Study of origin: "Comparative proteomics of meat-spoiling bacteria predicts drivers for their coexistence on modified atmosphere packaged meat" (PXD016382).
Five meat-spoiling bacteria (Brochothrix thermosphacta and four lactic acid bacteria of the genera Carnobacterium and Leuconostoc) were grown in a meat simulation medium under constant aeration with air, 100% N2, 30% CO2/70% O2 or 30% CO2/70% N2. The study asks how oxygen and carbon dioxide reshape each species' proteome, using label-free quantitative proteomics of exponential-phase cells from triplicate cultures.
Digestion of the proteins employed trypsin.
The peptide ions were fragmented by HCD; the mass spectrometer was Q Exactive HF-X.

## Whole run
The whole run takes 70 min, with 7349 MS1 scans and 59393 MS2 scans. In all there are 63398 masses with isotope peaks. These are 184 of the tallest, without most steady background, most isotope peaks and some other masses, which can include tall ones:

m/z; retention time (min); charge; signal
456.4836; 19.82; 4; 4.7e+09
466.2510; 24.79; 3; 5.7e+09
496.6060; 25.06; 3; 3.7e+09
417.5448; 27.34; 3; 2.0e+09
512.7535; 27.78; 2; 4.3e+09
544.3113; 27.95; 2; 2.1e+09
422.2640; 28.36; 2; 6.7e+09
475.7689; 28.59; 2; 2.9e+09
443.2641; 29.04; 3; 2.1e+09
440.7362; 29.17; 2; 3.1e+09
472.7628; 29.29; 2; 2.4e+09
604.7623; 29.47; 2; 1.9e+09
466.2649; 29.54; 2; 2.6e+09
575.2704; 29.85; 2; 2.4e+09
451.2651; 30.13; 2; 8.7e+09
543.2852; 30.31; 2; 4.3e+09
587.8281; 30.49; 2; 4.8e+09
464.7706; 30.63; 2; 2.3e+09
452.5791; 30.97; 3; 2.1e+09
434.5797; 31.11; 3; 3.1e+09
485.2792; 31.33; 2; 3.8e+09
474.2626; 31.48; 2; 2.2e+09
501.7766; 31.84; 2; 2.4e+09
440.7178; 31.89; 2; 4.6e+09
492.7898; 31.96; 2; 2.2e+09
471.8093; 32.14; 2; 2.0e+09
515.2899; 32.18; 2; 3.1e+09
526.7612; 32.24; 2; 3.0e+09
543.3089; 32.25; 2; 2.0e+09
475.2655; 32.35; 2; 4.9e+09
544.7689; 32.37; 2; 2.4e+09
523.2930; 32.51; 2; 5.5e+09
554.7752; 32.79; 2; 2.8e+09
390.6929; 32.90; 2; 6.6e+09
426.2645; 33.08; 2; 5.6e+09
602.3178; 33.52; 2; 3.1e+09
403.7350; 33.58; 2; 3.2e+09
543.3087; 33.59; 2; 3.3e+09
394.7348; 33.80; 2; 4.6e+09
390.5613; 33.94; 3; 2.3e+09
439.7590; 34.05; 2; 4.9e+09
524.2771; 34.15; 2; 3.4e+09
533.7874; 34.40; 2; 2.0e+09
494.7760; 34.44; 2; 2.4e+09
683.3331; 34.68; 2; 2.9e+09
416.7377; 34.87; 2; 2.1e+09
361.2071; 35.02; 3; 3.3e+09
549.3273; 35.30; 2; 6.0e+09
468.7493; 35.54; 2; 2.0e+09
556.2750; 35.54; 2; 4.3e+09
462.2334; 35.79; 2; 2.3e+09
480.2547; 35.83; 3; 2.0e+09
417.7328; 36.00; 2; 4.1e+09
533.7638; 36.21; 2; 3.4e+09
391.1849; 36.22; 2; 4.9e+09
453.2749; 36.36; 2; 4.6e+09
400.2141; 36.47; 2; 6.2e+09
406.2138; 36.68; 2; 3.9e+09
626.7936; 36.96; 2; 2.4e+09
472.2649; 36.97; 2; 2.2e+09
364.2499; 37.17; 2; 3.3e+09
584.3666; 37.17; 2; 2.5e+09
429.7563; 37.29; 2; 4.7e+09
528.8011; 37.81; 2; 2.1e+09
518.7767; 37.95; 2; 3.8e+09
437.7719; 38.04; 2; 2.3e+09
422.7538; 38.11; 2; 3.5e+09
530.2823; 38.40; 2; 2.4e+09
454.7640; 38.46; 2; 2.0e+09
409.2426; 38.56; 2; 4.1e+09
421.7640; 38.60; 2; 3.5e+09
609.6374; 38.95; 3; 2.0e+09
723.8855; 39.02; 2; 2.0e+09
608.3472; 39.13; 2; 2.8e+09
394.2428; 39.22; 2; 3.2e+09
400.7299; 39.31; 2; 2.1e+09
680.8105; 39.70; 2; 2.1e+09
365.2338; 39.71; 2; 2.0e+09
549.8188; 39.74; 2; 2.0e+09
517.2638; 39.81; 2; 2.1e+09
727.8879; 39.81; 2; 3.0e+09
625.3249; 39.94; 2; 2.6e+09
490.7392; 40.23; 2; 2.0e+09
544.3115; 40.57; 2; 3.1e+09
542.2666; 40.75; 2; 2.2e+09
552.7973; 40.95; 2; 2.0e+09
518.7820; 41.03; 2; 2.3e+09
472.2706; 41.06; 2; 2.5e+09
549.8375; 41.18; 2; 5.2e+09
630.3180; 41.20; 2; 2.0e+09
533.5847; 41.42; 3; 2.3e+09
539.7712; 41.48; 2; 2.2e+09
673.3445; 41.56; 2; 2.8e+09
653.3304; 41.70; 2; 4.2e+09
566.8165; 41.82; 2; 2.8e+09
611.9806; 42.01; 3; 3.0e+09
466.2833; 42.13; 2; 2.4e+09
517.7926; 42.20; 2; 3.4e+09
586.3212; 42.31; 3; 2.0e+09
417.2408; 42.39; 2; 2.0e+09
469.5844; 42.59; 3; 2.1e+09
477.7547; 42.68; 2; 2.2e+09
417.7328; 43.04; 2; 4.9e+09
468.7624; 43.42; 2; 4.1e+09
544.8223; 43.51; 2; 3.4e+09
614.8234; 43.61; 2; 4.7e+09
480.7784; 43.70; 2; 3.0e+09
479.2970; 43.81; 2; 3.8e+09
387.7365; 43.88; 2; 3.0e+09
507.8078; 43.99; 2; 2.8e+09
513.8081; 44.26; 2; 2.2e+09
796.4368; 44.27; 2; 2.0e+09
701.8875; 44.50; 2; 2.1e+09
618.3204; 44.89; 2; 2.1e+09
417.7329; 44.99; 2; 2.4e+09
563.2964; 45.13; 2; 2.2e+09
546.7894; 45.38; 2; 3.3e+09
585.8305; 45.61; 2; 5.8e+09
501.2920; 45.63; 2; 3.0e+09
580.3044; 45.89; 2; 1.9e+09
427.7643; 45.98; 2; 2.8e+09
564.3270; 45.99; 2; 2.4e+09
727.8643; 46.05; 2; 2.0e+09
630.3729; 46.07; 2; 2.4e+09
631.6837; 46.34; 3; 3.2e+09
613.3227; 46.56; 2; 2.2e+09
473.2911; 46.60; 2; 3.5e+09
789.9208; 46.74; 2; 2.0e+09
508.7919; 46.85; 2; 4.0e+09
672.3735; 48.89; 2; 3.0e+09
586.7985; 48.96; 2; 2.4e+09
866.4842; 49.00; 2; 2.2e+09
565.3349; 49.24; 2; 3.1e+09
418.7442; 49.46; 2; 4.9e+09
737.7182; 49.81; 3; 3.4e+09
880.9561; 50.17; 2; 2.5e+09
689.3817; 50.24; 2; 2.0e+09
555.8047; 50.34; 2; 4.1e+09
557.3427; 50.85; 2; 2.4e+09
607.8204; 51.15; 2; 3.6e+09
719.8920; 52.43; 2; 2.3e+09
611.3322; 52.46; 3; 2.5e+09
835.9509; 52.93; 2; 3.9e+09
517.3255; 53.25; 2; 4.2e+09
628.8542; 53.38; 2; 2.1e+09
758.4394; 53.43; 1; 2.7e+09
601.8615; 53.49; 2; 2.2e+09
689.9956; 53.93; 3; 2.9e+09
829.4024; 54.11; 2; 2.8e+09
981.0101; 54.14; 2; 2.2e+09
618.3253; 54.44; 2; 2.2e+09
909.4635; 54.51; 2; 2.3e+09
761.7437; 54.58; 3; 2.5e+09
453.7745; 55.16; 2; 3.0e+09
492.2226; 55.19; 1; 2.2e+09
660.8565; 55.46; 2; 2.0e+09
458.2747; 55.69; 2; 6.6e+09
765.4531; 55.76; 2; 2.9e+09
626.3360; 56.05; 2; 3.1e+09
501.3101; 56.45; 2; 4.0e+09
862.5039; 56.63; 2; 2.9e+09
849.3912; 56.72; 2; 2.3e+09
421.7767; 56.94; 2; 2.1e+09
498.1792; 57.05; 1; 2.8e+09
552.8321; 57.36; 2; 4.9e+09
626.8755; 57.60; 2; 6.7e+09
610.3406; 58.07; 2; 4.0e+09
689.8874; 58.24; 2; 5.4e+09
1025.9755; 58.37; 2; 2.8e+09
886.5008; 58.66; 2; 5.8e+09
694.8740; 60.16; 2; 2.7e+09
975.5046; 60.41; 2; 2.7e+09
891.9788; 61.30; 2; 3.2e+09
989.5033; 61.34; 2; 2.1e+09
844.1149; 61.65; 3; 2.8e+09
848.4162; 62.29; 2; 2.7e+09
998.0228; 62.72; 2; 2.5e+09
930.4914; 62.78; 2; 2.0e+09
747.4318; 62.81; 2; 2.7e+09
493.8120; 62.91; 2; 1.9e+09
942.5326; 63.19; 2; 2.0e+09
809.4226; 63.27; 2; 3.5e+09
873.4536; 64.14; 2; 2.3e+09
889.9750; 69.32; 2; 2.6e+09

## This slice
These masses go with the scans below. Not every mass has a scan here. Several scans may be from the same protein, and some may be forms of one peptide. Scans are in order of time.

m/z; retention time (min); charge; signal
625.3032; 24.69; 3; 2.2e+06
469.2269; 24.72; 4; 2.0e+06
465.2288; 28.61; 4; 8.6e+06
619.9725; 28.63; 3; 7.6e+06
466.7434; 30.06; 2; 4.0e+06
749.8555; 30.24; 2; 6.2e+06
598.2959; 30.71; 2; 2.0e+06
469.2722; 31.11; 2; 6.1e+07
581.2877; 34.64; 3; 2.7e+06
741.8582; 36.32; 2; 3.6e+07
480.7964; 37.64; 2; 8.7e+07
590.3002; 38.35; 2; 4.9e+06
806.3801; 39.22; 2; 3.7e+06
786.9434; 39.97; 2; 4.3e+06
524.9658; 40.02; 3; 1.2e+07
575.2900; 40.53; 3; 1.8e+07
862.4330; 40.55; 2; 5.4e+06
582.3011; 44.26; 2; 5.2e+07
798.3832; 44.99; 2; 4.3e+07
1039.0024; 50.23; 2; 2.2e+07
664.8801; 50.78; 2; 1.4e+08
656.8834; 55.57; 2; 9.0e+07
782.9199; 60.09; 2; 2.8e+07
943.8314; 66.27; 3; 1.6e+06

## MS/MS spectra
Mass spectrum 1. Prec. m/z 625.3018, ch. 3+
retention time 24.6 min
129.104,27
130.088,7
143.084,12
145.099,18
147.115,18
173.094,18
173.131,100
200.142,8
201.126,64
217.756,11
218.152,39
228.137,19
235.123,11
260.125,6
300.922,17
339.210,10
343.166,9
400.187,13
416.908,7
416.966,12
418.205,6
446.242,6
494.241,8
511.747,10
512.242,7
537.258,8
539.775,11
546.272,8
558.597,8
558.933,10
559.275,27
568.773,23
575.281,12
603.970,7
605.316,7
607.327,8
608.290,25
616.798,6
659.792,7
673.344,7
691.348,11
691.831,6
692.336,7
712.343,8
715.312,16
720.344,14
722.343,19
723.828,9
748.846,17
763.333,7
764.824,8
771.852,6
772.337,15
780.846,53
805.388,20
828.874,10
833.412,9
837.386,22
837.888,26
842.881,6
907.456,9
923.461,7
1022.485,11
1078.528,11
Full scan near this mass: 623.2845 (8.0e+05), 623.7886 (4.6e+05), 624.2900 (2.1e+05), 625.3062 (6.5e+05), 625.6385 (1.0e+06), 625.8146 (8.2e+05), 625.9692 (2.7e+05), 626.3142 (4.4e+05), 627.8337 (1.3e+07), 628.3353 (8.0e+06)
Identified fragments: y1 = 147.115, y4 = 446.242, y5 = 575.281, y6 = 712.343, y11++ = 659.792, y12++ = 723.828, y13++ = 780.846, y14++ = 837.386, y14+++ = 558.597, b2 = 201.126, b13++ = 771.852, y1-H2O = 129.104, y1-NH3 = 130.088, y12-NH3++ = 715.312, y13-CH4SO++ = 748.846, y13-NH3++ = 772.337, y14-CH4SO++ = 805.388, y14-NH3++ = 828.874, b13-NH3++ = 763.333, a2 = 173.131, p-CH4SO+++ = 603.970, y14+++ 13C = 558.933, y14++ 13C = 837.888
Proposed sequence: SLINQDDKTM(+15.99)HENANK
Match confidence: 98%
Other possibilities: none close

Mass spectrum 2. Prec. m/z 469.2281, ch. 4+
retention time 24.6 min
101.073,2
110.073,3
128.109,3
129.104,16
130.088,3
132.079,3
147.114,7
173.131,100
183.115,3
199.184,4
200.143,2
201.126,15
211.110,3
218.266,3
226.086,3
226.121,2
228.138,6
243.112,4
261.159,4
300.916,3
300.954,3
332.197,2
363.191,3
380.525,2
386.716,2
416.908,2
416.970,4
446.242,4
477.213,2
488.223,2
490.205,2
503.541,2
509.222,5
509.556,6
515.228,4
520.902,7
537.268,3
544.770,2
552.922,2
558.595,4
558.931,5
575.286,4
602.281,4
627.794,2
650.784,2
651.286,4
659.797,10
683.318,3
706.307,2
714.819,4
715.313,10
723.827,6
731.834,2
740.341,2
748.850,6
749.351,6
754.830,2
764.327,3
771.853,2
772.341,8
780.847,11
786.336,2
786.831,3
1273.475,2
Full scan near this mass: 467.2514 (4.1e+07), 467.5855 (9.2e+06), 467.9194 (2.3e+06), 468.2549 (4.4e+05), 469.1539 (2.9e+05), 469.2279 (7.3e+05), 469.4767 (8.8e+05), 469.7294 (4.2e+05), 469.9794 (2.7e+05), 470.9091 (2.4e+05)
Same neutral mass as scan 1, at another charge and at about the same time. Shared peaks include scan 1's b13++, y1, y4, y5, y11++, y12++, y13++ and y14+++.
Identified fragments: y1 = 147.114, y2 = 261.159, y3 = 332.197, y4 = 446.242, y5 = 575.286, y9++ = 544.770, y10++ = 602.281, y11++ = 659.797, y12++ = 723.827, y13++ = 780.847, y13+++ = 520.902, y14+++ = 558.595, b2 = 201.126, b13++ = 771.853, y1-H2O = 129.104, y1-NH3 = 130.088, y11-CH4SO++ = 627.794, y11-H2O++ = 650.784, y11-NH3++ = 651.286, y12-H2O++ = 714.819, y12-NH3++ = 715.313, y13-CH4SO++ = 748.850, y13-NH3++ = 772.341, b2-H2O = 183.115, a2 = 173.131, internal-IN-CO = 200.143, internal-IN = 228.138, internal-NQ = 243.112, immonium Q = 101.073, immonium H = 110.073, y14+++ 13C = 558.931, y13-CH4SO++ 13C = 749.351
Proposed sequence: SLINQDDKTM(+15.99)HENANK
Match confidence: 99%
Other possibilities: none close

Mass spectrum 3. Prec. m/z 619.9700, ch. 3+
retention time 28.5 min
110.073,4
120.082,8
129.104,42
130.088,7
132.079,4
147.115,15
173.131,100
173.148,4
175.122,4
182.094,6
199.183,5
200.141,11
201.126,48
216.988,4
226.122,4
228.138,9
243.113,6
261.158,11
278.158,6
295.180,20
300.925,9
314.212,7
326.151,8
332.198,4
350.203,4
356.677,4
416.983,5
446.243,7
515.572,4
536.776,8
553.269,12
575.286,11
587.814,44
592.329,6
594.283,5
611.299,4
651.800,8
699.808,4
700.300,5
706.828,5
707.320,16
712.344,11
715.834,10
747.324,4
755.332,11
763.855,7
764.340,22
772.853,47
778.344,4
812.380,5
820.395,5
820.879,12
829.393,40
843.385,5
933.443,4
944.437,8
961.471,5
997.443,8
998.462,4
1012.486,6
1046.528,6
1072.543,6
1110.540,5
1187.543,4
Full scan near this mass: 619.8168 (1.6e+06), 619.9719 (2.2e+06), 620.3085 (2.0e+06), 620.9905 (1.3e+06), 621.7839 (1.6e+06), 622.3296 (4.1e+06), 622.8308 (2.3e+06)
Compared with scan 2, this peptide measures about 16.00 Da lighter. The peaks in common include scan 2's b2, y1, y2, y3, y4 and y5. Moved by the same mass, divided by the ion's charge: that scan's b13++ to 763.855, y9++ to 536.776, y10++ to 594.283, y11++ to 651.800, y12++ to 715.834.
Identified fragments: y1 = 147.115, y2 = 261.158, y3 = 332.198, y4 = 446.243, y5 = 575.286, y6 = 712.344, y6++ = 356.677, y7 = 843.385, y8 = 944.437, y9 = 1072.543, y9++ = 536.776, y10 = 1187.543, y10++ = 594.283, y11++ = 651.800, y12++ = 715.834, y13++ = 772.853, y13+++ = 515.572, y14++ = 829.393, y14+++ = 553.269, b2 = 201.126, b3 = 314.212, b12++ = 706.828, b13++ = 763.855, y1-H2O = 129.104, y1-NH3 = 130.088, y12-NH3++ = 707.320, y13-NH3++ = 764.340, y14-H2O++ = 820.395, y14-NH3++ = 820.879, b13-NH3++ = 755.332, a2 = 173.131, internal-IN-CO = 200.141, internal-IN = 228.138, internal-NQ = 243.113, immonium H = 110.073
Proposed sequence: SLINQDDKTMHENANK
Match confidence: 99%
Other possibilities: none close

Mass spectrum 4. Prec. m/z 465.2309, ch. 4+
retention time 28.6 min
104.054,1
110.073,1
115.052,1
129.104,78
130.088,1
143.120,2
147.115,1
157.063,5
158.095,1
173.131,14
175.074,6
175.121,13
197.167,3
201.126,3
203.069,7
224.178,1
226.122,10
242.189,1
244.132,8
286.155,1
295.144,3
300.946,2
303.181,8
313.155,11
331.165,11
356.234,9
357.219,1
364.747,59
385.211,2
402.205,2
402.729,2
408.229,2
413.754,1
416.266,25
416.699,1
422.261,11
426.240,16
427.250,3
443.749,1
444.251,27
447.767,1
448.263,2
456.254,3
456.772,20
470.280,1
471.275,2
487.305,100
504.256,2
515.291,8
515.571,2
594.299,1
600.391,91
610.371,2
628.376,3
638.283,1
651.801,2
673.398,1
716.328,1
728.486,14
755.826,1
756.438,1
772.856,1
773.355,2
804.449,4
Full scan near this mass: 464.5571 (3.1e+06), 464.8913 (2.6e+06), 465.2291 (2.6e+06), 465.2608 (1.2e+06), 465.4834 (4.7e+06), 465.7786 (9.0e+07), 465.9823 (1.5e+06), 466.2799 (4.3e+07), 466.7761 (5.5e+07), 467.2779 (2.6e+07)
Same neutral mass as scan 3, in a different charge state and at about the same time. Recurring here: scan 3's b2, y1, y11++, y13++ and y13+++.
Identified fragments: y1 = 147.115, y11++ = 651.801, y13++ = 772.856, y13+++ = 515.571, b2 = 201.126, y1-H2O = 129.104, y1-NH3 = 130.088, y2-NH3 = 244.132, a2 = 173.131, immonium M = 104.054, immonium H = 110.073, y13++ 13C = 773.355
Proposed sequence: SLINQDDKTMHENANK
Match confidence: 90%
Other possibilities: none close

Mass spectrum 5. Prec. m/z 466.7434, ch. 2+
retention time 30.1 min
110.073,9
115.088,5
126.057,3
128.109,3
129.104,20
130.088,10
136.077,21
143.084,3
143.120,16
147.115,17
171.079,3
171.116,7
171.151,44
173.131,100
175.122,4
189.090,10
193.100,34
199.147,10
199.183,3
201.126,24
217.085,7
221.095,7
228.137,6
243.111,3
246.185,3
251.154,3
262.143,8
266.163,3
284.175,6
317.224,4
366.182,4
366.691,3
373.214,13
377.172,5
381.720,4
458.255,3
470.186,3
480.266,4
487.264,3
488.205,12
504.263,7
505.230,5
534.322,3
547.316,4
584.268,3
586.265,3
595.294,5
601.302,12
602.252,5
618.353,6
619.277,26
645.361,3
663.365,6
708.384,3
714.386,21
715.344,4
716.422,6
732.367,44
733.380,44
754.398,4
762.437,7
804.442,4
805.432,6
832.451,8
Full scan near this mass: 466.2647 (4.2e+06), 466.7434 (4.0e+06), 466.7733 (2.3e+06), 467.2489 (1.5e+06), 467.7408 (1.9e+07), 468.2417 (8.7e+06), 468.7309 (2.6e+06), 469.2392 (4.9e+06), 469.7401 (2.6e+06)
Identified fragments: y1 = 147.115, y2 = 262.143, y3 = 377.172, y4 = 505.230, y5 = 619.277, y6 = 732.367, b2 = 201.126, y1-H2O = 129.104, y1-NH3 = 130.088, y4-NH3 = 488.205, y5-NH3 = 602.252, a2 = 173.131
Proposed sequence: SLINQDDK
Match confidence: 99%
Other possibilities: none close
Another precursor seems to contribute: VVDATEAVK [z=2] - b2 = 199.147, y2 = 246.185, y3 = 317.224, y5 = 547.316, y6 = 618.353, y7 = 733.380, y8 = 832.451

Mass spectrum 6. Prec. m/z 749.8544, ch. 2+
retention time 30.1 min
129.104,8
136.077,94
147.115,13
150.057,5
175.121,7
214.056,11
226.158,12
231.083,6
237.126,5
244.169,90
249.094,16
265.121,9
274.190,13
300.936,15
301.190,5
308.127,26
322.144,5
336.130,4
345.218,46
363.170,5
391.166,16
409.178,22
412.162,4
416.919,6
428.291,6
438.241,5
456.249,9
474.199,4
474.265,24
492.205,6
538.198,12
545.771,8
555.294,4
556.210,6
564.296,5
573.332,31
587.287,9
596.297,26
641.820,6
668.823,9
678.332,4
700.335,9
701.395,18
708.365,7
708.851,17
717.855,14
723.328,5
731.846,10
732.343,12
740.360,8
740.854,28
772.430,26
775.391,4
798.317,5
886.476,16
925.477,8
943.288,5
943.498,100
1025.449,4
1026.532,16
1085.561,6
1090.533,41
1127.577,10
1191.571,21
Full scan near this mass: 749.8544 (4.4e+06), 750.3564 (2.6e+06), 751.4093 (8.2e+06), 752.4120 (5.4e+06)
Identified fragments: y1 = 147.115, y2 = 244.169, y3 = 345.218, y4 = 474.265, y5 = 573.332, y6 = 701.395, y7 = 772.430, y8 = 886.476, y9 = 943.498, y10 = 1090.533, y10++ = 545.771, y11++ = 596.297, b3 = 308.127, b4 = 409.178, b5 = 556.210, b8 = 798.317, b10 = 1025.449, y1-H2O = 129.104, y2-H2O = 226.158, y4-H2O = 456.249, y9-H2O = 925.477, y10-CH4SO = 1026.532, y11-CH4SO = 1127.577, y11-CH4SO++ = 564.296, y11-H2O++ = 587.287, y12-H2O++ = 668.823, b4-H2O = 391.166, b5-H2O = 538.198, p-CH4SO++ = 717.855, p-H2O++ = 740.854, internal-TM(+15.99)-H2O = 231.083, internal-YT-CO = 237.126, internal-TM(+15.99) = 249.094, internal-YT = 265.121, internal-GYT = 322.144, internal-YTM(+15.99) = 412.162, immonium Y = 136.077
Proposed sequence: SGYTM(+15.99)GNAQVETPK
Match confidence: 99%
Other possibilities: none close

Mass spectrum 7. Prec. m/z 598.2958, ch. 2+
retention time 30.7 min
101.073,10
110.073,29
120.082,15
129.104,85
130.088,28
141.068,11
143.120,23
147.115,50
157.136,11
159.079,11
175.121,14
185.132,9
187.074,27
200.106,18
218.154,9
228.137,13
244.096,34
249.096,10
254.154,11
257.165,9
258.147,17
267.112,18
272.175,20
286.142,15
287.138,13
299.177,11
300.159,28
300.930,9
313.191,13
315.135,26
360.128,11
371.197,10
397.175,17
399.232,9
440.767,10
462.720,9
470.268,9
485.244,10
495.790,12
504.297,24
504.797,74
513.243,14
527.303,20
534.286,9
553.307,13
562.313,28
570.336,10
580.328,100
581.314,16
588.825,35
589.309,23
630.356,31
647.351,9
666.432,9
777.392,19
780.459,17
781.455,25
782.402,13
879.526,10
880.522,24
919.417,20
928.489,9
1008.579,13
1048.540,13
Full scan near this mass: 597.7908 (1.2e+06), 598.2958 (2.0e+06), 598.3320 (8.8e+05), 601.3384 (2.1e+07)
Identified fragments: y1 = 147.115, y2 = 218.154, y6 = 630.356, y7 = 777.392, y8++ = 462.720, y9++ = 513.243, y1-H2O = 129.104, y1-NH3 = 130.088, y5-H2O++ = 258.147, b3-H2O = 254.154, a2 = 143.120
Proposed sequence: GLTM(+15.99)M(+15.99)PESVAK
Match confidence: 99%
Other possibilities: none close

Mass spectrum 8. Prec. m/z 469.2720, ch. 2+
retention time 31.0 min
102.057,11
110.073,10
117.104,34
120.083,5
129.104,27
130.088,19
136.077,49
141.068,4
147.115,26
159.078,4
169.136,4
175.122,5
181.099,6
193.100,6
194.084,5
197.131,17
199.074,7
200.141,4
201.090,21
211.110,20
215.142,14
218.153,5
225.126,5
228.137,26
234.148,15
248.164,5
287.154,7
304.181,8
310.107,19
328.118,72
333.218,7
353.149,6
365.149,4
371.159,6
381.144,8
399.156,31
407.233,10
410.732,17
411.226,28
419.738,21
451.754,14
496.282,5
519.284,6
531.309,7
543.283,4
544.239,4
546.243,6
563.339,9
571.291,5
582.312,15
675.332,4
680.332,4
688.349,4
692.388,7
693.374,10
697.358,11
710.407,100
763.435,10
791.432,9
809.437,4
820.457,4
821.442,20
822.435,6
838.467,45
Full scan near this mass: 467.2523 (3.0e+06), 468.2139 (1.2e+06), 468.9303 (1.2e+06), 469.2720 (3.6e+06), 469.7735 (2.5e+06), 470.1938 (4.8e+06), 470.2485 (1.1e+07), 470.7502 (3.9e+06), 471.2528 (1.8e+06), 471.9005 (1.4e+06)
Identified fragments: y1 = 147.115, y3 = 407.233, y4 = 563.339, y5 = 710.407, y6 = 838.467, y6++ = 419.738, b2 = 228.137, b4 = 531.309, b6 = 791.432, y1-H2O = 129.104, y1-NH3 = 130.088, y5-NH3 = 693.374, y6-NH3 = 821.442, y6-NH3++ = 411.226, b2-NH3 = 211.110, a2 = 200.141, a6 = 763.435, internal-FR = 304.181, immonium F = 120.083, immonium Y = 136.077
Proposed sequence: VQFRPYK
Match confidence: 99%
Other possibilities: none close

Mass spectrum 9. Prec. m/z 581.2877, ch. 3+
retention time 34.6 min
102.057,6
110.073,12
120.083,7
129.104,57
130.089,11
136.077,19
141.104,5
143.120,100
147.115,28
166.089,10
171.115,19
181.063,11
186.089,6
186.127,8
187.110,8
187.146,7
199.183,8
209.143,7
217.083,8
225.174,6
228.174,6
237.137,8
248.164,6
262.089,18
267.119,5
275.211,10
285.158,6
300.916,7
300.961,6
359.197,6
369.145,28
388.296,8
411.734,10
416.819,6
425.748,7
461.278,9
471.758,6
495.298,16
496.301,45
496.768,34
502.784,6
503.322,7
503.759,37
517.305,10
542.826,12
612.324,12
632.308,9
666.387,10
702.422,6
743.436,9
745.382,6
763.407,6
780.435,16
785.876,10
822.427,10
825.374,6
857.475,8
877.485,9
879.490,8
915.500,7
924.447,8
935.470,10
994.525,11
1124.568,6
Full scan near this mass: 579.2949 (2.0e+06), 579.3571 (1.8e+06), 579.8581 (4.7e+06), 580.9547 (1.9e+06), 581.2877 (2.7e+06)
Identified fragments: y1 = 147.115, y2 = 275.211, y3 = 388.296, y4 = 503.322, y5 = 666.387, y6 = 780.435, y7 = 879.490, y8 = 994.525, b2 = 171.115, b3 = 285.158, y1-H2O = 129.104, y1-NH3 = 130.089, y6-NH3 = 763.407, a2 = 143.120, immonium E = 102.057, immonium Y = 136.077
Proposed sequence: GINM(+15.99)NAEDVNYDIKK via the M+2 peak
Match confidence: 60%
Other possibilities: GINM(+15.99)N(+0.98)AEDVNYDIKK via the M+1 peak [35%]

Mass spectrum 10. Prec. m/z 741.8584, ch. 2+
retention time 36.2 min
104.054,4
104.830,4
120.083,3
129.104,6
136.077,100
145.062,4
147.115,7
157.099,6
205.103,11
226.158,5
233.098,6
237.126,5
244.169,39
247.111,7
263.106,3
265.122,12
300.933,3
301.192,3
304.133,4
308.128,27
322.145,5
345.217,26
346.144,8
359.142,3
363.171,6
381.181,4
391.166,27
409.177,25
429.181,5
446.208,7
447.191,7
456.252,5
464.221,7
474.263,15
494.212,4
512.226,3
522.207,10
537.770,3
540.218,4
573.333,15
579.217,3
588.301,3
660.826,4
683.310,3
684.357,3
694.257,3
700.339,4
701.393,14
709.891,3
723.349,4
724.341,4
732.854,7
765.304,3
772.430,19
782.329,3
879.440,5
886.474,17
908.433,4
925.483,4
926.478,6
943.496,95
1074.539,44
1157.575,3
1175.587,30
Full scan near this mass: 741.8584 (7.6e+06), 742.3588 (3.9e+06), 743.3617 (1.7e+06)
Against scan 6, the neutral mass is about 15.99 Da lighter. The peaks in common include that scan's y2, y3, y4, y5, y6, y7, y8 and y9. Shifted by that mass, divided by the ion's charge: that scan's b5 to 540.218, b8 to 782.329, y10 to 1074.539, y10++ to 537.770, y11++ to 588.301.
Identified fragments: y1 = 147.115, y2 = 244.169, y3 = 345.217, y4 = 474.263, y5 = 573.333, y6 = 701.393, y7 = 772.430, y8 = 886.474, y9 = 943.496, y10 = 1074.539, y10++ = 537.770, y11 = 1175.587, y11++ = 588.301, b2 = 145.062, b3 = 308.128, b4 = 409.177, b5 = 540.218, b8 = 782.329, y1-H2O = 129.104, y2-H2O = 226.158, y4-H2O = 456.252, y9-H2O = 925.483, y9-NH3 = 926.478, y11-H2O = 1157.575, y12-H2O++ = 660.826, b4-H2O = 391.166, b5-H2O = 522.207, b7-NH3 = 694.257, b8-NH3 = 765.304, a4 = 381.181, a5 = 512.226, p-H2O++ = 732.854, internal-TM-CO = 205.103, internal-TM = 233.098, internal-YT-CO = 237.126, internal-YT-H2O = 247.111, internal-YT = 265.122, internal-GYT-H2O = 304.133, internal-GYT = 322.145, immonium M = 104.054, immonium Y = 136.077
Proposed sequence: SGYTMGNAQVETPK
Match confidence: 99%
Other possibilities: none close

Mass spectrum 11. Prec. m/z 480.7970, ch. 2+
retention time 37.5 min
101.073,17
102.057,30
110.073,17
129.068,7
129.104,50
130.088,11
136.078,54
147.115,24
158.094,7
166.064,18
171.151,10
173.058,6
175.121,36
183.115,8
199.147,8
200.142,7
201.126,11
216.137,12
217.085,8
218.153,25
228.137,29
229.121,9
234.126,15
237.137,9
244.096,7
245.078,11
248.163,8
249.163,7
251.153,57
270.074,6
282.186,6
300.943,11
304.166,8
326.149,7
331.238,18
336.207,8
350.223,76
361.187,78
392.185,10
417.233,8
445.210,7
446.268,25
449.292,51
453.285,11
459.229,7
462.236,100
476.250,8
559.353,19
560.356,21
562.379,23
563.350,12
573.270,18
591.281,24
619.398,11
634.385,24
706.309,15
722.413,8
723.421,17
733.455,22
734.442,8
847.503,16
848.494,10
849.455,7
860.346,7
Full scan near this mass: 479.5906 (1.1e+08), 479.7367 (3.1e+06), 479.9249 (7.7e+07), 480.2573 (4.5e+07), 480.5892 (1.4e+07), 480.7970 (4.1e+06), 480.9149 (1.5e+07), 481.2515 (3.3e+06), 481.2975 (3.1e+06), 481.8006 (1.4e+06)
Identified fragments: y1 = 147.115, y2 = 248.163, y5 = 563.350, y6 = 634.385, y7 = 733.455, y8 = 847.503, b2 = 228.137, y1-H2O = 129.104, y1-NH3 = 130.088, a2 = 200.142
Proposed sequence: INVATTITK
Match confidence: 90%
Other possibilities: none close
Another precursor seems to contribute: IHVVLGNDETGER [z=3] - y1 = 175.121, b2 = 251.153, y2 = 304.166, b3 = 350.223, y3 = 361.187, b4 = 449.292, y4 = 462.236, b5 = 562.379, y5 = 591.281, b6 = 619.398, y6 = 706.309

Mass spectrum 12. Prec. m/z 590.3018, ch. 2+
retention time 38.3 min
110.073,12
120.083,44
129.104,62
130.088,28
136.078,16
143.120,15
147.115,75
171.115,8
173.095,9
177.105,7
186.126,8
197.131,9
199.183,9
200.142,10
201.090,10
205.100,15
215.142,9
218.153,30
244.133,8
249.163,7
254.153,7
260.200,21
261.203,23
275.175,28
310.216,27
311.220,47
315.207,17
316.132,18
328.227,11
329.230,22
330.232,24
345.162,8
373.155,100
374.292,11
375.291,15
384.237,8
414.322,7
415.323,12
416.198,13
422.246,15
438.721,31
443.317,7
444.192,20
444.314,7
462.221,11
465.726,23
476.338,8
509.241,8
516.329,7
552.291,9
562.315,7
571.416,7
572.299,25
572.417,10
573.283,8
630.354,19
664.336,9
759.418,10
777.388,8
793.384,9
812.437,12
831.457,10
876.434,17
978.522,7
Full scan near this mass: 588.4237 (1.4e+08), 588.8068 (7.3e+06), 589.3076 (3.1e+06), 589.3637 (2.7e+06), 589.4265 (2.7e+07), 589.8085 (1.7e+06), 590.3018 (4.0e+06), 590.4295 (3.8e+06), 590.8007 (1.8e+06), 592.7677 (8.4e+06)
Compared with scan 7, this peptide measures about 15.99 Da lighter. The peaks in common include scan 7's y1, y2, y6 and y7.
Identified fragments: y1 = 147.115, y2 = 218.153, y6 = 630.354, y7 = 777.388, b2 = 171.115, y1-H2O = 129.104, y1-NH3 = 130.088, y2-H2O = 200.142, b3-H2O = 254.153, a2 = 143.120
Proposed sequence: GLTMM(+15.99)PESVAK
Match confidence: 95%
Other possibilities: GLTM(+15.99)MPESVAK [5%]

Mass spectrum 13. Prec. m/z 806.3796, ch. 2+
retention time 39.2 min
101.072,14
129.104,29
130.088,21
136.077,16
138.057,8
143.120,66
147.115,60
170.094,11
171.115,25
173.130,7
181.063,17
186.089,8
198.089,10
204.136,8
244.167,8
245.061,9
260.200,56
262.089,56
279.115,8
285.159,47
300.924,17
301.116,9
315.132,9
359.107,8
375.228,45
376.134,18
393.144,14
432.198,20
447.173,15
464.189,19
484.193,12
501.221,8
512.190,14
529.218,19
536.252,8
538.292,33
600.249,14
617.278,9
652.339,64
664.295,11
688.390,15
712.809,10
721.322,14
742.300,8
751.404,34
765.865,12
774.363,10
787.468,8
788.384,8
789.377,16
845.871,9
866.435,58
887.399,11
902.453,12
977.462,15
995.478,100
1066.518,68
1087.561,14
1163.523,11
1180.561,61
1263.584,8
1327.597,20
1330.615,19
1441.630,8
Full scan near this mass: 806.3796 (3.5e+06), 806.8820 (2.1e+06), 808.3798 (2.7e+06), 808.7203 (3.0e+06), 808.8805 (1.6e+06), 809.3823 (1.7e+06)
Identified fragments: y1 = 147.115, y2 = 260.200, y3 = 375.228, y4 = 538.292, y5 = 652.339, y6 = 751.404, y7 = 866.435, y8 = 995.478, y9 = 1066.518, y10 = 1180.561, y11 = 1327.597, y12 = 1441.630, y12++ = 721.322, b2 = 171.115, b3 = 285.159, b4 = 432.198, b6 = 617.278, y1-H2O = 129.104, y1-NH3 = 130.088, y8-H2O = 977.462, y12-NH3++ = 712.809, b5-NH3 = 529.218, b6-NH3 = 600.249, a2 = 143.120, internal-NA = 186.089, internal-NM(+15.99) = 262.089, internal-NAE = 315.132, internal-NM(+15.99)N = 376.134, internal-NYD = 393.144, internal-NM(+15.99)NA = 447.173, immonium Y = 136.077
Proposed sequence: GINM(+15.99)NAEDVNYDIK
Match confidence: 99%
Other possibilities: none close

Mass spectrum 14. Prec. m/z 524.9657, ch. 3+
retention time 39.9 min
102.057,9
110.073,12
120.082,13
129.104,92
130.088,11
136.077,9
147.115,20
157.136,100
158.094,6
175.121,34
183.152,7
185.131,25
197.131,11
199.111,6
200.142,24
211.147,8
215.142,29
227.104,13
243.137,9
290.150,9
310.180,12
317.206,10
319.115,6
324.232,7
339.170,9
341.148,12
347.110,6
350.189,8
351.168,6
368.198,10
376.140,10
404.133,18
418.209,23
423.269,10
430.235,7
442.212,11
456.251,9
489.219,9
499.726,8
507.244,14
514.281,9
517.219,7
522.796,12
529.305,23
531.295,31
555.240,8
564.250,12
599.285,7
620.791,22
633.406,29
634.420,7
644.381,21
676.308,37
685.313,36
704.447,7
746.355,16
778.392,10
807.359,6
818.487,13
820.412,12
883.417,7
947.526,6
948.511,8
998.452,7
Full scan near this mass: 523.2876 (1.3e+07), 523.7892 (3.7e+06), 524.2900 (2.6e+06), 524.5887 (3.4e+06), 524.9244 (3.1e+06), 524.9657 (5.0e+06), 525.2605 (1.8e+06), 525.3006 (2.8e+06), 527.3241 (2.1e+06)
Identified fragments: y1 = 147.115, y2 = 310.180, y3 = 423.269, y5 = 633.406, y5++ = 317.206, y6 = 704.447, y7 = 818.487, y8 = 947.526, y9++ = 522.796, b4 = 430.235, b5 = 529.305, y1-H2O = 129.104, y1-NH3 = 130.088, y9-NH3++ = 514.281, immonium E = 102.057, immonium Y = 136.077
Proposed sequence: TKEAVPENAPILYK
Match confidence: 99%
Other possibilities: none close

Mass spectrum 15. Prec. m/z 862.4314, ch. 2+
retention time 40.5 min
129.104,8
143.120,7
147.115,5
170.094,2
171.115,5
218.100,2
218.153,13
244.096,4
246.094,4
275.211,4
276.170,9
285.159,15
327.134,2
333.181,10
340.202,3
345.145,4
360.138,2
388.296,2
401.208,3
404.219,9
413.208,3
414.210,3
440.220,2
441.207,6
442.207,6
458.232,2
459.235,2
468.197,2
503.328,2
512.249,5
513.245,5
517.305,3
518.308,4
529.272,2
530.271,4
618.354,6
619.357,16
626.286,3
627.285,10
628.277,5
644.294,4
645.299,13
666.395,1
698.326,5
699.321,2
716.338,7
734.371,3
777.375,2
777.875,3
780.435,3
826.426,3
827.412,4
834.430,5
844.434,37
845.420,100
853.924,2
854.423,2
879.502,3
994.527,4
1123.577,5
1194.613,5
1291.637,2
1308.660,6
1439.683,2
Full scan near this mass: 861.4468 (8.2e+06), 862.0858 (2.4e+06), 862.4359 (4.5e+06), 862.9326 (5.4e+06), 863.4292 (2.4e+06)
Against scan 13, this peptide measures about 112.10 Da heavier. The peaks in common include that scan's b2, b3 and y1. Shifted by that mass, divided by the ion's charge: scan 13's y12++ to 777.375 (y13++ here).
Identified fragments: y1 = 147.115, y2 = 275.211, y3 = 388.296, y4 = 503.328, y5 = 666.395, y6 = 780.435, y7 = 879.502, y8 = 994.527, y9 = 1123.577, y10 = 1194.613, y11 = 1308.660, y13++ = 777.375, b2 = 171.115, b3 = 285.159, y1-H2O = 129.104, y11-NH3 = 1291.637, a2 = 143.120, p-NH3++ = 853.924, y13++ 13C = 777.875, p-NH3++ 13C = 854.423
Proposed sequence: GINMNAEDVNYDIKK
Match confidence: 99%
Other possibilities: none close

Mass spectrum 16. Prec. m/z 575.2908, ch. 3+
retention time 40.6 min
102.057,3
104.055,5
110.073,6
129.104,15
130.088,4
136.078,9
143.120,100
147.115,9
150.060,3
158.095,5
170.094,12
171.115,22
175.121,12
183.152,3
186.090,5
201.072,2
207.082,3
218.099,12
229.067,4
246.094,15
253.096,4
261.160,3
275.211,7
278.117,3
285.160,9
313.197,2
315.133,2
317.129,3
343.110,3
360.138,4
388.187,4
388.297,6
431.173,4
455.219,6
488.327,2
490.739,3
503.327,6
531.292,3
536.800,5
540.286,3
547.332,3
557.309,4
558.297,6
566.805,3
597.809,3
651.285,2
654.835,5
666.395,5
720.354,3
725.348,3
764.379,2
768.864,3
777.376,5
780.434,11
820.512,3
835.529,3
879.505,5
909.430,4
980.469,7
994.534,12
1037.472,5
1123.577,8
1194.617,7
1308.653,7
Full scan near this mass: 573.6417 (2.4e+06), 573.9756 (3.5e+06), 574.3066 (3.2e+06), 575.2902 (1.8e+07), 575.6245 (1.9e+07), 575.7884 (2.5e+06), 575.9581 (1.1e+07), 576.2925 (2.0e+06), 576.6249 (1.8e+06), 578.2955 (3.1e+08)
Same neutral mass as scan 15, in a different charge state and at about the same time. Recurring here: that scan's y5, y6, y7, y8, y9, y10, y11 and y13++.
Identified fragments: y1 = 147.115, y2 = 275.211, y3 = 388.297, y4 = 503.327, y5 = 666.395, y6 = 780.434, y7 = 879.505, y8 = 994.534, y9 = 1123.577, y10 = 1194.617, y10++ = 597.809, y11 = 1308.653, y11++ = 654.835, y12++ = 720.354, y13++ = 777.376, b2 = 171.115, b3 = 285.160, y1-H2O = 129.104, y1-NH3 = 130.088, y13-NH3++ = 768.864, a2 = 143.120, internal-NA-CO = 158.095, internal-NA = 186.090, internal-NM-CO = 218.099, internal-NM = 246.094, internal-NY = 278.117, internal-NAE = 315.133, internal-MNA = 317.129, internal-NMN = 360.138, internal-NMNA = 431.173, immonium E = 102.057, immonium M = 104.055, immonium Y = 136.078
Proposed sequence: GINMNAEDVNYDIKK
Match confidence: 99%
Other possibilities: none close

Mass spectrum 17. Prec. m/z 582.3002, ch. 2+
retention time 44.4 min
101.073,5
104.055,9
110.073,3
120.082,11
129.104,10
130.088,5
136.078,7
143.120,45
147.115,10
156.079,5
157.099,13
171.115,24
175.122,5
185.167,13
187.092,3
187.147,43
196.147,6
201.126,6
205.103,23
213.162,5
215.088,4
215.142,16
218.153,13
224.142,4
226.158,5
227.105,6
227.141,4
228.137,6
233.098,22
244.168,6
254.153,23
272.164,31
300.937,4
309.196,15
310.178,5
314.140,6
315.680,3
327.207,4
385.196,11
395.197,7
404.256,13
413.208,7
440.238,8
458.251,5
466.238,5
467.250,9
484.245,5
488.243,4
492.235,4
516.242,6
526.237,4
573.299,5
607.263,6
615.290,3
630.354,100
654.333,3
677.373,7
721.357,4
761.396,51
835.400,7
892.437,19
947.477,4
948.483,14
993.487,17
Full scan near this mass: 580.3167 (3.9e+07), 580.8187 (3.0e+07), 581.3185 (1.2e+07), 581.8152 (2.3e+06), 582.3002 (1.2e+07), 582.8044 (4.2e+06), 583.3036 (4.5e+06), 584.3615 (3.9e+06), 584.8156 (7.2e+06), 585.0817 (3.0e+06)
Against scan 12, this peptide measures about 16.00 Da lighter. The peaks in common include that scan's b2, y1, y2 and y6. Moved by the same mass: that scan's y7 to 761.396.
Identified fragments: y1 = 147.115, y2 = 218.153, y4 = 404.256, y6 = 630.354, y6++ = 315.680, y7 = 761.396, y8 = 892.437, y9 = 993.487, b2 = 171.115, b3 = 272.164, y1-H2O = 129.104, y1-NH3 = 130.088, y2-NH3 = 201.126, y9-H2O++ = 488.243, b3-H2O = 254.153, b4-H2O = 385.196, b5-H2O = 516.242, a2 = 143.120, a3 = 244.168, p-H2O++ = 573.299, internal-LT-CO = 187.147, internal-TM-CO = 205.103, internal-TM-H2O = 215.088, internal-LT = 215.142, internal-PE = 227.105, internal-TM = 233.098, internal-PES = 314.140, internal-PESV = 413.208, internal-PESVA = 484.245, immonium M = 104.055
Proposed sequence: GLTMMPESVAK
Match confidence: 99%
Other possibilities: none close

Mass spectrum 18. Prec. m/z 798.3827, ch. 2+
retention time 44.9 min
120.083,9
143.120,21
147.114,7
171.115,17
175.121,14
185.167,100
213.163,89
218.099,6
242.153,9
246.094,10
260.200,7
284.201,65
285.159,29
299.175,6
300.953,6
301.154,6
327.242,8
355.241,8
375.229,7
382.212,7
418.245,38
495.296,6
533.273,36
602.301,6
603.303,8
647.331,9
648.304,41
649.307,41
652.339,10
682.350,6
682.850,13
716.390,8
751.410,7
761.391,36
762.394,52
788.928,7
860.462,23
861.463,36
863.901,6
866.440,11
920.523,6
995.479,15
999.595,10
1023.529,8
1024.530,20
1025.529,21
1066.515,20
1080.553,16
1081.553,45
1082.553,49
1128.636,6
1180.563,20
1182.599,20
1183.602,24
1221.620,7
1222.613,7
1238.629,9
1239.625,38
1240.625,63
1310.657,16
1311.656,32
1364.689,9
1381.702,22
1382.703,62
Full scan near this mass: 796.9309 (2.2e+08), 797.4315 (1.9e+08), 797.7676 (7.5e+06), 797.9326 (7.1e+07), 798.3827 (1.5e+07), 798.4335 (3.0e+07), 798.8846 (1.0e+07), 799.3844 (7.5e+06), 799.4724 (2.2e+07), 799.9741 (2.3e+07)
Against scan 13, this peptide measures about 15.99 Da lighter. Shared peaks include that scan's y2, y3, y5, y6, y7, y8, y9 and y10.
Identified fragments: y1 = 147.114, y2 = 260.200, y3 = 375.229, y5 = 652.339, y6 = 751.410, y7 = 866.440, y8 = 995.479, y9 = 1066.515, y10 = 1180.563, b2 = 171.115, b3 = 285.159, a2 = 143.120
Proposed sequence: GINMNAEDVNYDIK
Match confidence: 90%
Other possibilities: none close

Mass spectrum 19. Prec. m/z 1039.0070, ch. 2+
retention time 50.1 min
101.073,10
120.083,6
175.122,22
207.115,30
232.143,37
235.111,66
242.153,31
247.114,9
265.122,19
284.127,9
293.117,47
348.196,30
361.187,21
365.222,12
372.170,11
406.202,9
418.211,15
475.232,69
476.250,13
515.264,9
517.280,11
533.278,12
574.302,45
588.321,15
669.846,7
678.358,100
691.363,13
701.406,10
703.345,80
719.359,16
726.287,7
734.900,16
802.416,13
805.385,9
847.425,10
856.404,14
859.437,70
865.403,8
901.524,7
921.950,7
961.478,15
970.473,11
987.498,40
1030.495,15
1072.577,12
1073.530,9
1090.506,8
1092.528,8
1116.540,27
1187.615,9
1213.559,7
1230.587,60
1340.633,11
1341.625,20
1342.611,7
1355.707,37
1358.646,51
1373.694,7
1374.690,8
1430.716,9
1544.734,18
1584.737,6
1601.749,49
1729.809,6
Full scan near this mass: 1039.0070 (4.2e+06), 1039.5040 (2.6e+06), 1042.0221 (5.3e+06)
Identified fragments: y1 = 175.122, y2 = 232.143, y3 = 361.187, y4 = 475.232, y5 = 574.302, y6 = 703.345, y7 = 802.416, y8 = 859.437, y9 = 987.498, y10 = 1116.540, y11 = 1230.587, y12 = 1358.646, y13 = 1544.734, y14 = 1601.749, y15 = 1729.809, y15++ = 865.403, y16++ = 921.950, b2 = 235.111, b3 = 348.196, b5 = 533.278, b6 = 719.359, b7 = 847.425, b9 = 1090.506, y9-NH3 = 970.473, y11-NH3 = 1213.559, y12-H2O = 1340.633, y12-NH3 = 1341.625, y15-H2O++ = 856.404, b5-H2O = 515.264, a2 = 207.115, a6 = 691.363, p-NH3++ = 1030.495, internal-LQ = 242.153, internal-QGW = 372.170, immonium Q = 101.073, immonium F = 120.083
Proposed sequence: SFLQGWQNEQGVEVNEGR
Match confidence: 99%
Other possibilities: none close

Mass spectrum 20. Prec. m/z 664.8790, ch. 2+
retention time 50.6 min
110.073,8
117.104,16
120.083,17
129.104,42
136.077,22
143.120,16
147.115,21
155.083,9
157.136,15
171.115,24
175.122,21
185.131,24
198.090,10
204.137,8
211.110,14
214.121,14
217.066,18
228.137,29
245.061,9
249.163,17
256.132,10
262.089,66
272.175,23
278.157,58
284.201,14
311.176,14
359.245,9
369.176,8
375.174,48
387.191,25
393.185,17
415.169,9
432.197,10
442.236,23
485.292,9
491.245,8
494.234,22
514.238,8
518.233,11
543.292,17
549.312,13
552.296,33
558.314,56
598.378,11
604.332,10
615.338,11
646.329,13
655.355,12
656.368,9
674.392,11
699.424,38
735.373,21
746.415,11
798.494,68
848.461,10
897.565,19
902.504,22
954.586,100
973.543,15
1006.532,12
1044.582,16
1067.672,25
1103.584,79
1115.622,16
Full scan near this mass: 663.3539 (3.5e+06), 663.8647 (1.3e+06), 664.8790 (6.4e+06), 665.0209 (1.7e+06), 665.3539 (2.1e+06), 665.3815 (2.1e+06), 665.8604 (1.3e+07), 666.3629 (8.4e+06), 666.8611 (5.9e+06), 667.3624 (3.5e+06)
Identified fragments: y1 = 175.122, y2 = 272.175, y4 = 485.292, y5 = 598.378, y6 = 699.424, y7 = 798.494, y8 = 897.565, y9 = 954.586, y10 = 1067.672, b2 = 262.089, b3 = 375.174, b4 = 432.197, b2-CH4SO = 198.090, b2-NH3 = 245.061, b3-CH4SO = 311.176, b4-NH3 = 415.169, b5-NH3 = 514.238, p-NH3++ = 656.368
Proposed sequence: M(+15.99)NLGVVTLNVPR
Match confidence: 99%
Other possibilities: none close
Another precursor seems to contribute: VQPGTIMLNMAR [z=2] - b2 = 228.137, y4 = 491.245, y5 = 604.332, y6 = 735.373, y7 = 848.461, y9 = 1006.532, y10 = 1103.584

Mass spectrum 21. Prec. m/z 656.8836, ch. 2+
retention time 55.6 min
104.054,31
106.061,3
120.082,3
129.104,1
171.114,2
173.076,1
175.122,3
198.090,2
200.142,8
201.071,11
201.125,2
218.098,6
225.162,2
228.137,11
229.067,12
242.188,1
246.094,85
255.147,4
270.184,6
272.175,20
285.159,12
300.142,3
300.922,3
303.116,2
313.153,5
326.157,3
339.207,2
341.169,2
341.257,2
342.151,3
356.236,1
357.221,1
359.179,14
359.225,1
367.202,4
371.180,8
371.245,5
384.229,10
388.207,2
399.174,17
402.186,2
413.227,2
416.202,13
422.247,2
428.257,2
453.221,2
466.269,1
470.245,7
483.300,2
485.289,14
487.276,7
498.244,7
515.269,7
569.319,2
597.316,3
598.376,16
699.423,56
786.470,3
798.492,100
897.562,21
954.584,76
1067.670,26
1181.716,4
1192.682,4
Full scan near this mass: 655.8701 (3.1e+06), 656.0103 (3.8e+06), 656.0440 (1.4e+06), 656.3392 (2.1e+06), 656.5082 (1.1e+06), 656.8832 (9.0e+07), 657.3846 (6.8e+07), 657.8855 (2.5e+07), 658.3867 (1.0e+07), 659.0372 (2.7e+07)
Relative to scan 20, this peptide measures about 15.99 Da lighter. The peaks in common include that scan's y2, y4, y5, y6, y7, y8, y9 and y10. Shifted by that mass: that scan's b2 to 246.094, b3 to 359.179, b4 to 416.202.
Identified fragments: y1 = 175.122, y2 = 272.175, y3 = 371.245, y4 = 485.289, y5 = 598.376, y6 = 699.423, y7 = 798.492, y8 = 897.562, y9 = 954.584, y10 = 1067.670, y11 = 1181.716, b2 = 246.094, b3 = 359.179, b4 = 416.202, b5 = 515.269, y2-NH3 = 255.147, b2-NH3 = 229.067, b3-H2O = 341.169, b3-NH3 = 342.151, b4-NH3 = 399.174, b5-NH3 = 498.244, b6-NH3 = 597.316, a2 = 218.098, a4 = 388.207, a5 = 487.276, internal-LG = 171.114, internal-NL-CO = 200.142, internal-VT = 201.125, internal-NL = 228.137, internal-LGV = 270.184, internal-NLG = 285.159, internal-NLGV = 384.229, internal-VTLN = 428.257, immonium M = 104.054
Proposed sequence: MNLGVVTLNVPR
Match confidence: 99%
Other possibilities: none close

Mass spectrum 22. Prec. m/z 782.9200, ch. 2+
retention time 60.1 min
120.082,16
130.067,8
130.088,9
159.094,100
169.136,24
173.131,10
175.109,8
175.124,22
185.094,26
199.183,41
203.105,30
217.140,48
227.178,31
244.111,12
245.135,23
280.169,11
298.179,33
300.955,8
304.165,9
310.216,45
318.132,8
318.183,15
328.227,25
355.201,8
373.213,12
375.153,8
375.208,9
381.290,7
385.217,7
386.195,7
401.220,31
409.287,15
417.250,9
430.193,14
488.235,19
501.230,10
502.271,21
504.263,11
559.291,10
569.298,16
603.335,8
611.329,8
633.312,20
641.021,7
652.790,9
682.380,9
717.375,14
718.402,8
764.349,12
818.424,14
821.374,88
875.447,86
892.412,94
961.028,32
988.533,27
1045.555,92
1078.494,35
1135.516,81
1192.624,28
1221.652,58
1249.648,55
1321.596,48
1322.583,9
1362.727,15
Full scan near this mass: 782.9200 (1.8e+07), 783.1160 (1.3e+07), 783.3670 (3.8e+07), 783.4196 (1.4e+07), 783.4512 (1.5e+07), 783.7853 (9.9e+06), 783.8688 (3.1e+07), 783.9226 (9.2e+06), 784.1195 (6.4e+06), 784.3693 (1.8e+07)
Identified fragments: y1 = 175.124, y2 = 304.165, y3 = 417.250, y4 = 603.335, y5 = 717.375, y6 = 818.424, y7 = 875.447, y8 = 988.533, y9 = 1045.555, y10 = 1192.624, y11 = 1249.648, y12 = 1362.727, b2 = 203.105, b4 = 373.213, b2-H2O = 185.094, b3-H2O = 298.179, b4-H2O = 355.201, b5-H2O = 502.271, b6-H2O = 559.291, a2 = 175.109, internal-LGF = 318.183, internal-LGFG = 375.208, immonium F = 120.082, immonium W = 159.094
Proposed sequence: TTLGFGLGTNWLER
Match confidence: 99%
Other possibilities: none close

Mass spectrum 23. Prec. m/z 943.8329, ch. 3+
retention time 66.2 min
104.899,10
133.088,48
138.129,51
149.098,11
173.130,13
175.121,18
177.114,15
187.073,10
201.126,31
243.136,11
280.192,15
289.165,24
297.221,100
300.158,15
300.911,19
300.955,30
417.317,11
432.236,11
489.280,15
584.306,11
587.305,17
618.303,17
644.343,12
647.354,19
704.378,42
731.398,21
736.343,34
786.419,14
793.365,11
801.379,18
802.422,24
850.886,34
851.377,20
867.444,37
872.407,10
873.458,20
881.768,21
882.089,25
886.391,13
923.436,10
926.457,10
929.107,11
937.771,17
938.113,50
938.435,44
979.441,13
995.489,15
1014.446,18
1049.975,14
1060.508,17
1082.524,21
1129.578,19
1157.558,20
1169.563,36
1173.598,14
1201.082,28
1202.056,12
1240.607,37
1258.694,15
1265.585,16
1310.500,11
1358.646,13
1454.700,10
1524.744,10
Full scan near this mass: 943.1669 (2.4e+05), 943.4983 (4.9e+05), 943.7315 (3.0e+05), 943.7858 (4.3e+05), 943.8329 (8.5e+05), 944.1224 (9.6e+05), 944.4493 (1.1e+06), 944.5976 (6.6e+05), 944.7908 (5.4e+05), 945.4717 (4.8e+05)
Identified fragments: y1 = 175.121, y2 = 289.165, y4 = 489.280, y6 = 647.354, y7 = 704.378, y8 = 867.444, y9 = 995.489, y10 = 1082.524, y11 = 1169.563, y12 = 1240.607, y15 = 1524.744, b2 = 201.126, b7-H2O = 584.306, a2 = 173.130
Proposed sequence: SIGTATAQM(+15.99)AQIIANVASSQYGGTSINR via the M+3 peak
Match confidence: 70%
Other possibilities: SIGTATAQM(+15.99)AQIIAN(+0.98)VASSQYGGTSINR via the M+2 peak [15%]; anything else [15%]

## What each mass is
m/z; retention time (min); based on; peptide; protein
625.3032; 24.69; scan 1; SLINQDDKTM(+15.99)HENANK; Ribonucleotide reductase of class III (Anaerobic), large subunit (A0ABM9V6T2)
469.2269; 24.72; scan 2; SLINQDDKTM(+15.99)HENANK; Ribonucleotide reductase of class III (Anaerobic), large subunit (A0ABM9V6T2)
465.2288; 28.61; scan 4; SLINQDDKTMHENANK; Ribonucleotide reductase of class III (Anaerobic), large subunit (A0ABM9V6T2)
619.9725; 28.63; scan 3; SLINQDDKTMHENANK; Ribonucleotide reductase of class III (Anaerobic), large subunit (A0ABM9V6T2)
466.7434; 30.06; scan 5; SLINQDDK; Ribonucleotide reductase of class III (Anaerobic), large subunit (A0ABM9V6T2)
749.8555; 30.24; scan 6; SGYTM(+15.99)GNAQVETPK; Ribonucleotide reductase of class III (Anaerobic), large subunit (A0ABM9V6T2)
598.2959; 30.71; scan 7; GLTM(+15.99)M(+15.99)PESVAK; Ribonucleotide reductase of class III (Anaerobic), large subunit (A0ABM9V6T2)
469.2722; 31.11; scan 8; VQFRPYK; Ribonucleotide reductase of class III (Anaerobic), large subunit (A0ABM9V6T2)
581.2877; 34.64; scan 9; GINM(+15.99)NAEDVNYDIKK via the M+2 peak (uncertain); Ribonucleotide reductase of class III (Anaerobic), large subunit (A0ABM9V6T2)
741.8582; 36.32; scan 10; SGYTMGNAQVETPK; Ribonucleotide reductase of class III (Anaerobic), large subunit (A0ABM9V6T2)
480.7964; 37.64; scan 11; INVATTITK; Ribonucleotide reductase of class III (Anaerobic), large subunit (A0ABM9V6T2)
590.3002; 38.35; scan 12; GLTMM(+15.99)PESVAK (site uncertain); Ribonucleotide reductase of class III (Anaerobic), large subunit (A0ABM9V6T2)
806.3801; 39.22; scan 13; GINM(+15.99)NAEDVNYDIK; Ribonucleotide reductase of class III (Anaerobic), large subunit (A0ABM9V6T2)
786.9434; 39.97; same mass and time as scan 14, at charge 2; TKEAVPENAPILYK; Ribonucleotide reductase of class III (Anaerobic), large subunit (A0ABM9V6T2)
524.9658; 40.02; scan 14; TKEAVPENAPILYK; Ribonucleotide reductase of class III (Anaerobic), large subunit (A0ABM9V6T2)
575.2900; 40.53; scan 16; GINMNAEDVNYDIKK; Ribonucleotide reductase of class III (Anaerobic), large subunit (A0ABM9V6T2)
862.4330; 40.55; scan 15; GINMNAEDVNYDIKK; Ribonucleotide reductase of class III (Anaerobic), large subunit (A0ABM9V6T2)
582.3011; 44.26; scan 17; GLTMMPESVAK; Ribonucleotide reductase of class III (Anaerobic), large subunit (A0ABM9V6T2)
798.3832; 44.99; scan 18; GINMNAEDVNYDIK; Ribonucleotide reductase of class III (Anaerobic), large subunit (A0ABM9V6T2)
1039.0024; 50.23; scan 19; SFLQGWQNEQGVEVNEGR; Ribonucleotide reductase of class III (Anaerobic), large subunit (A0ABM9V6T2)
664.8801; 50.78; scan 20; M(+15.99)NLGVVTLNVPR; Ribonucleotide reductase of class III (Anaerobic), large subunit (A0ABM9V6T2)
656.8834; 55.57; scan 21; MNLGVVTLNVPR; Ribonucleotide reductase of class III (Anaerobic), large subunit (A0ABM9V6T2)
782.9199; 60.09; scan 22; TTLGFGLGTNWLER; Ribonucleotide reductase of class III (Anaerobic), large subunit (A0ABM9V6T2)
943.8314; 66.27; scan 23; SIGTATAQM(+15.99)AQIIANVASSQYGGTSINR via the M+3 peak (uncertain); Ribonucleotide reductase of class III (Anaerobic), large subunit (A0ABM9V6T2)

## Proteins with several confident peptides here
- Scans 1, 2, 3, 4, 5, 6, 7, 8, 9, 10, 11, 12, 13, 14, 15, 16, 17, 18, 19, 20, 21, 22 and 23: 13 peptides of Ribonucleotide reductase of class III (Anaerobic), large subunit (C122C_1351, A0ABM9V6T2). These scans cover residues 4-12, 18-24, 102-117, 138-148, 182-223, 288-301, 334-348, 383-412 and 446-459 of its 713 residues.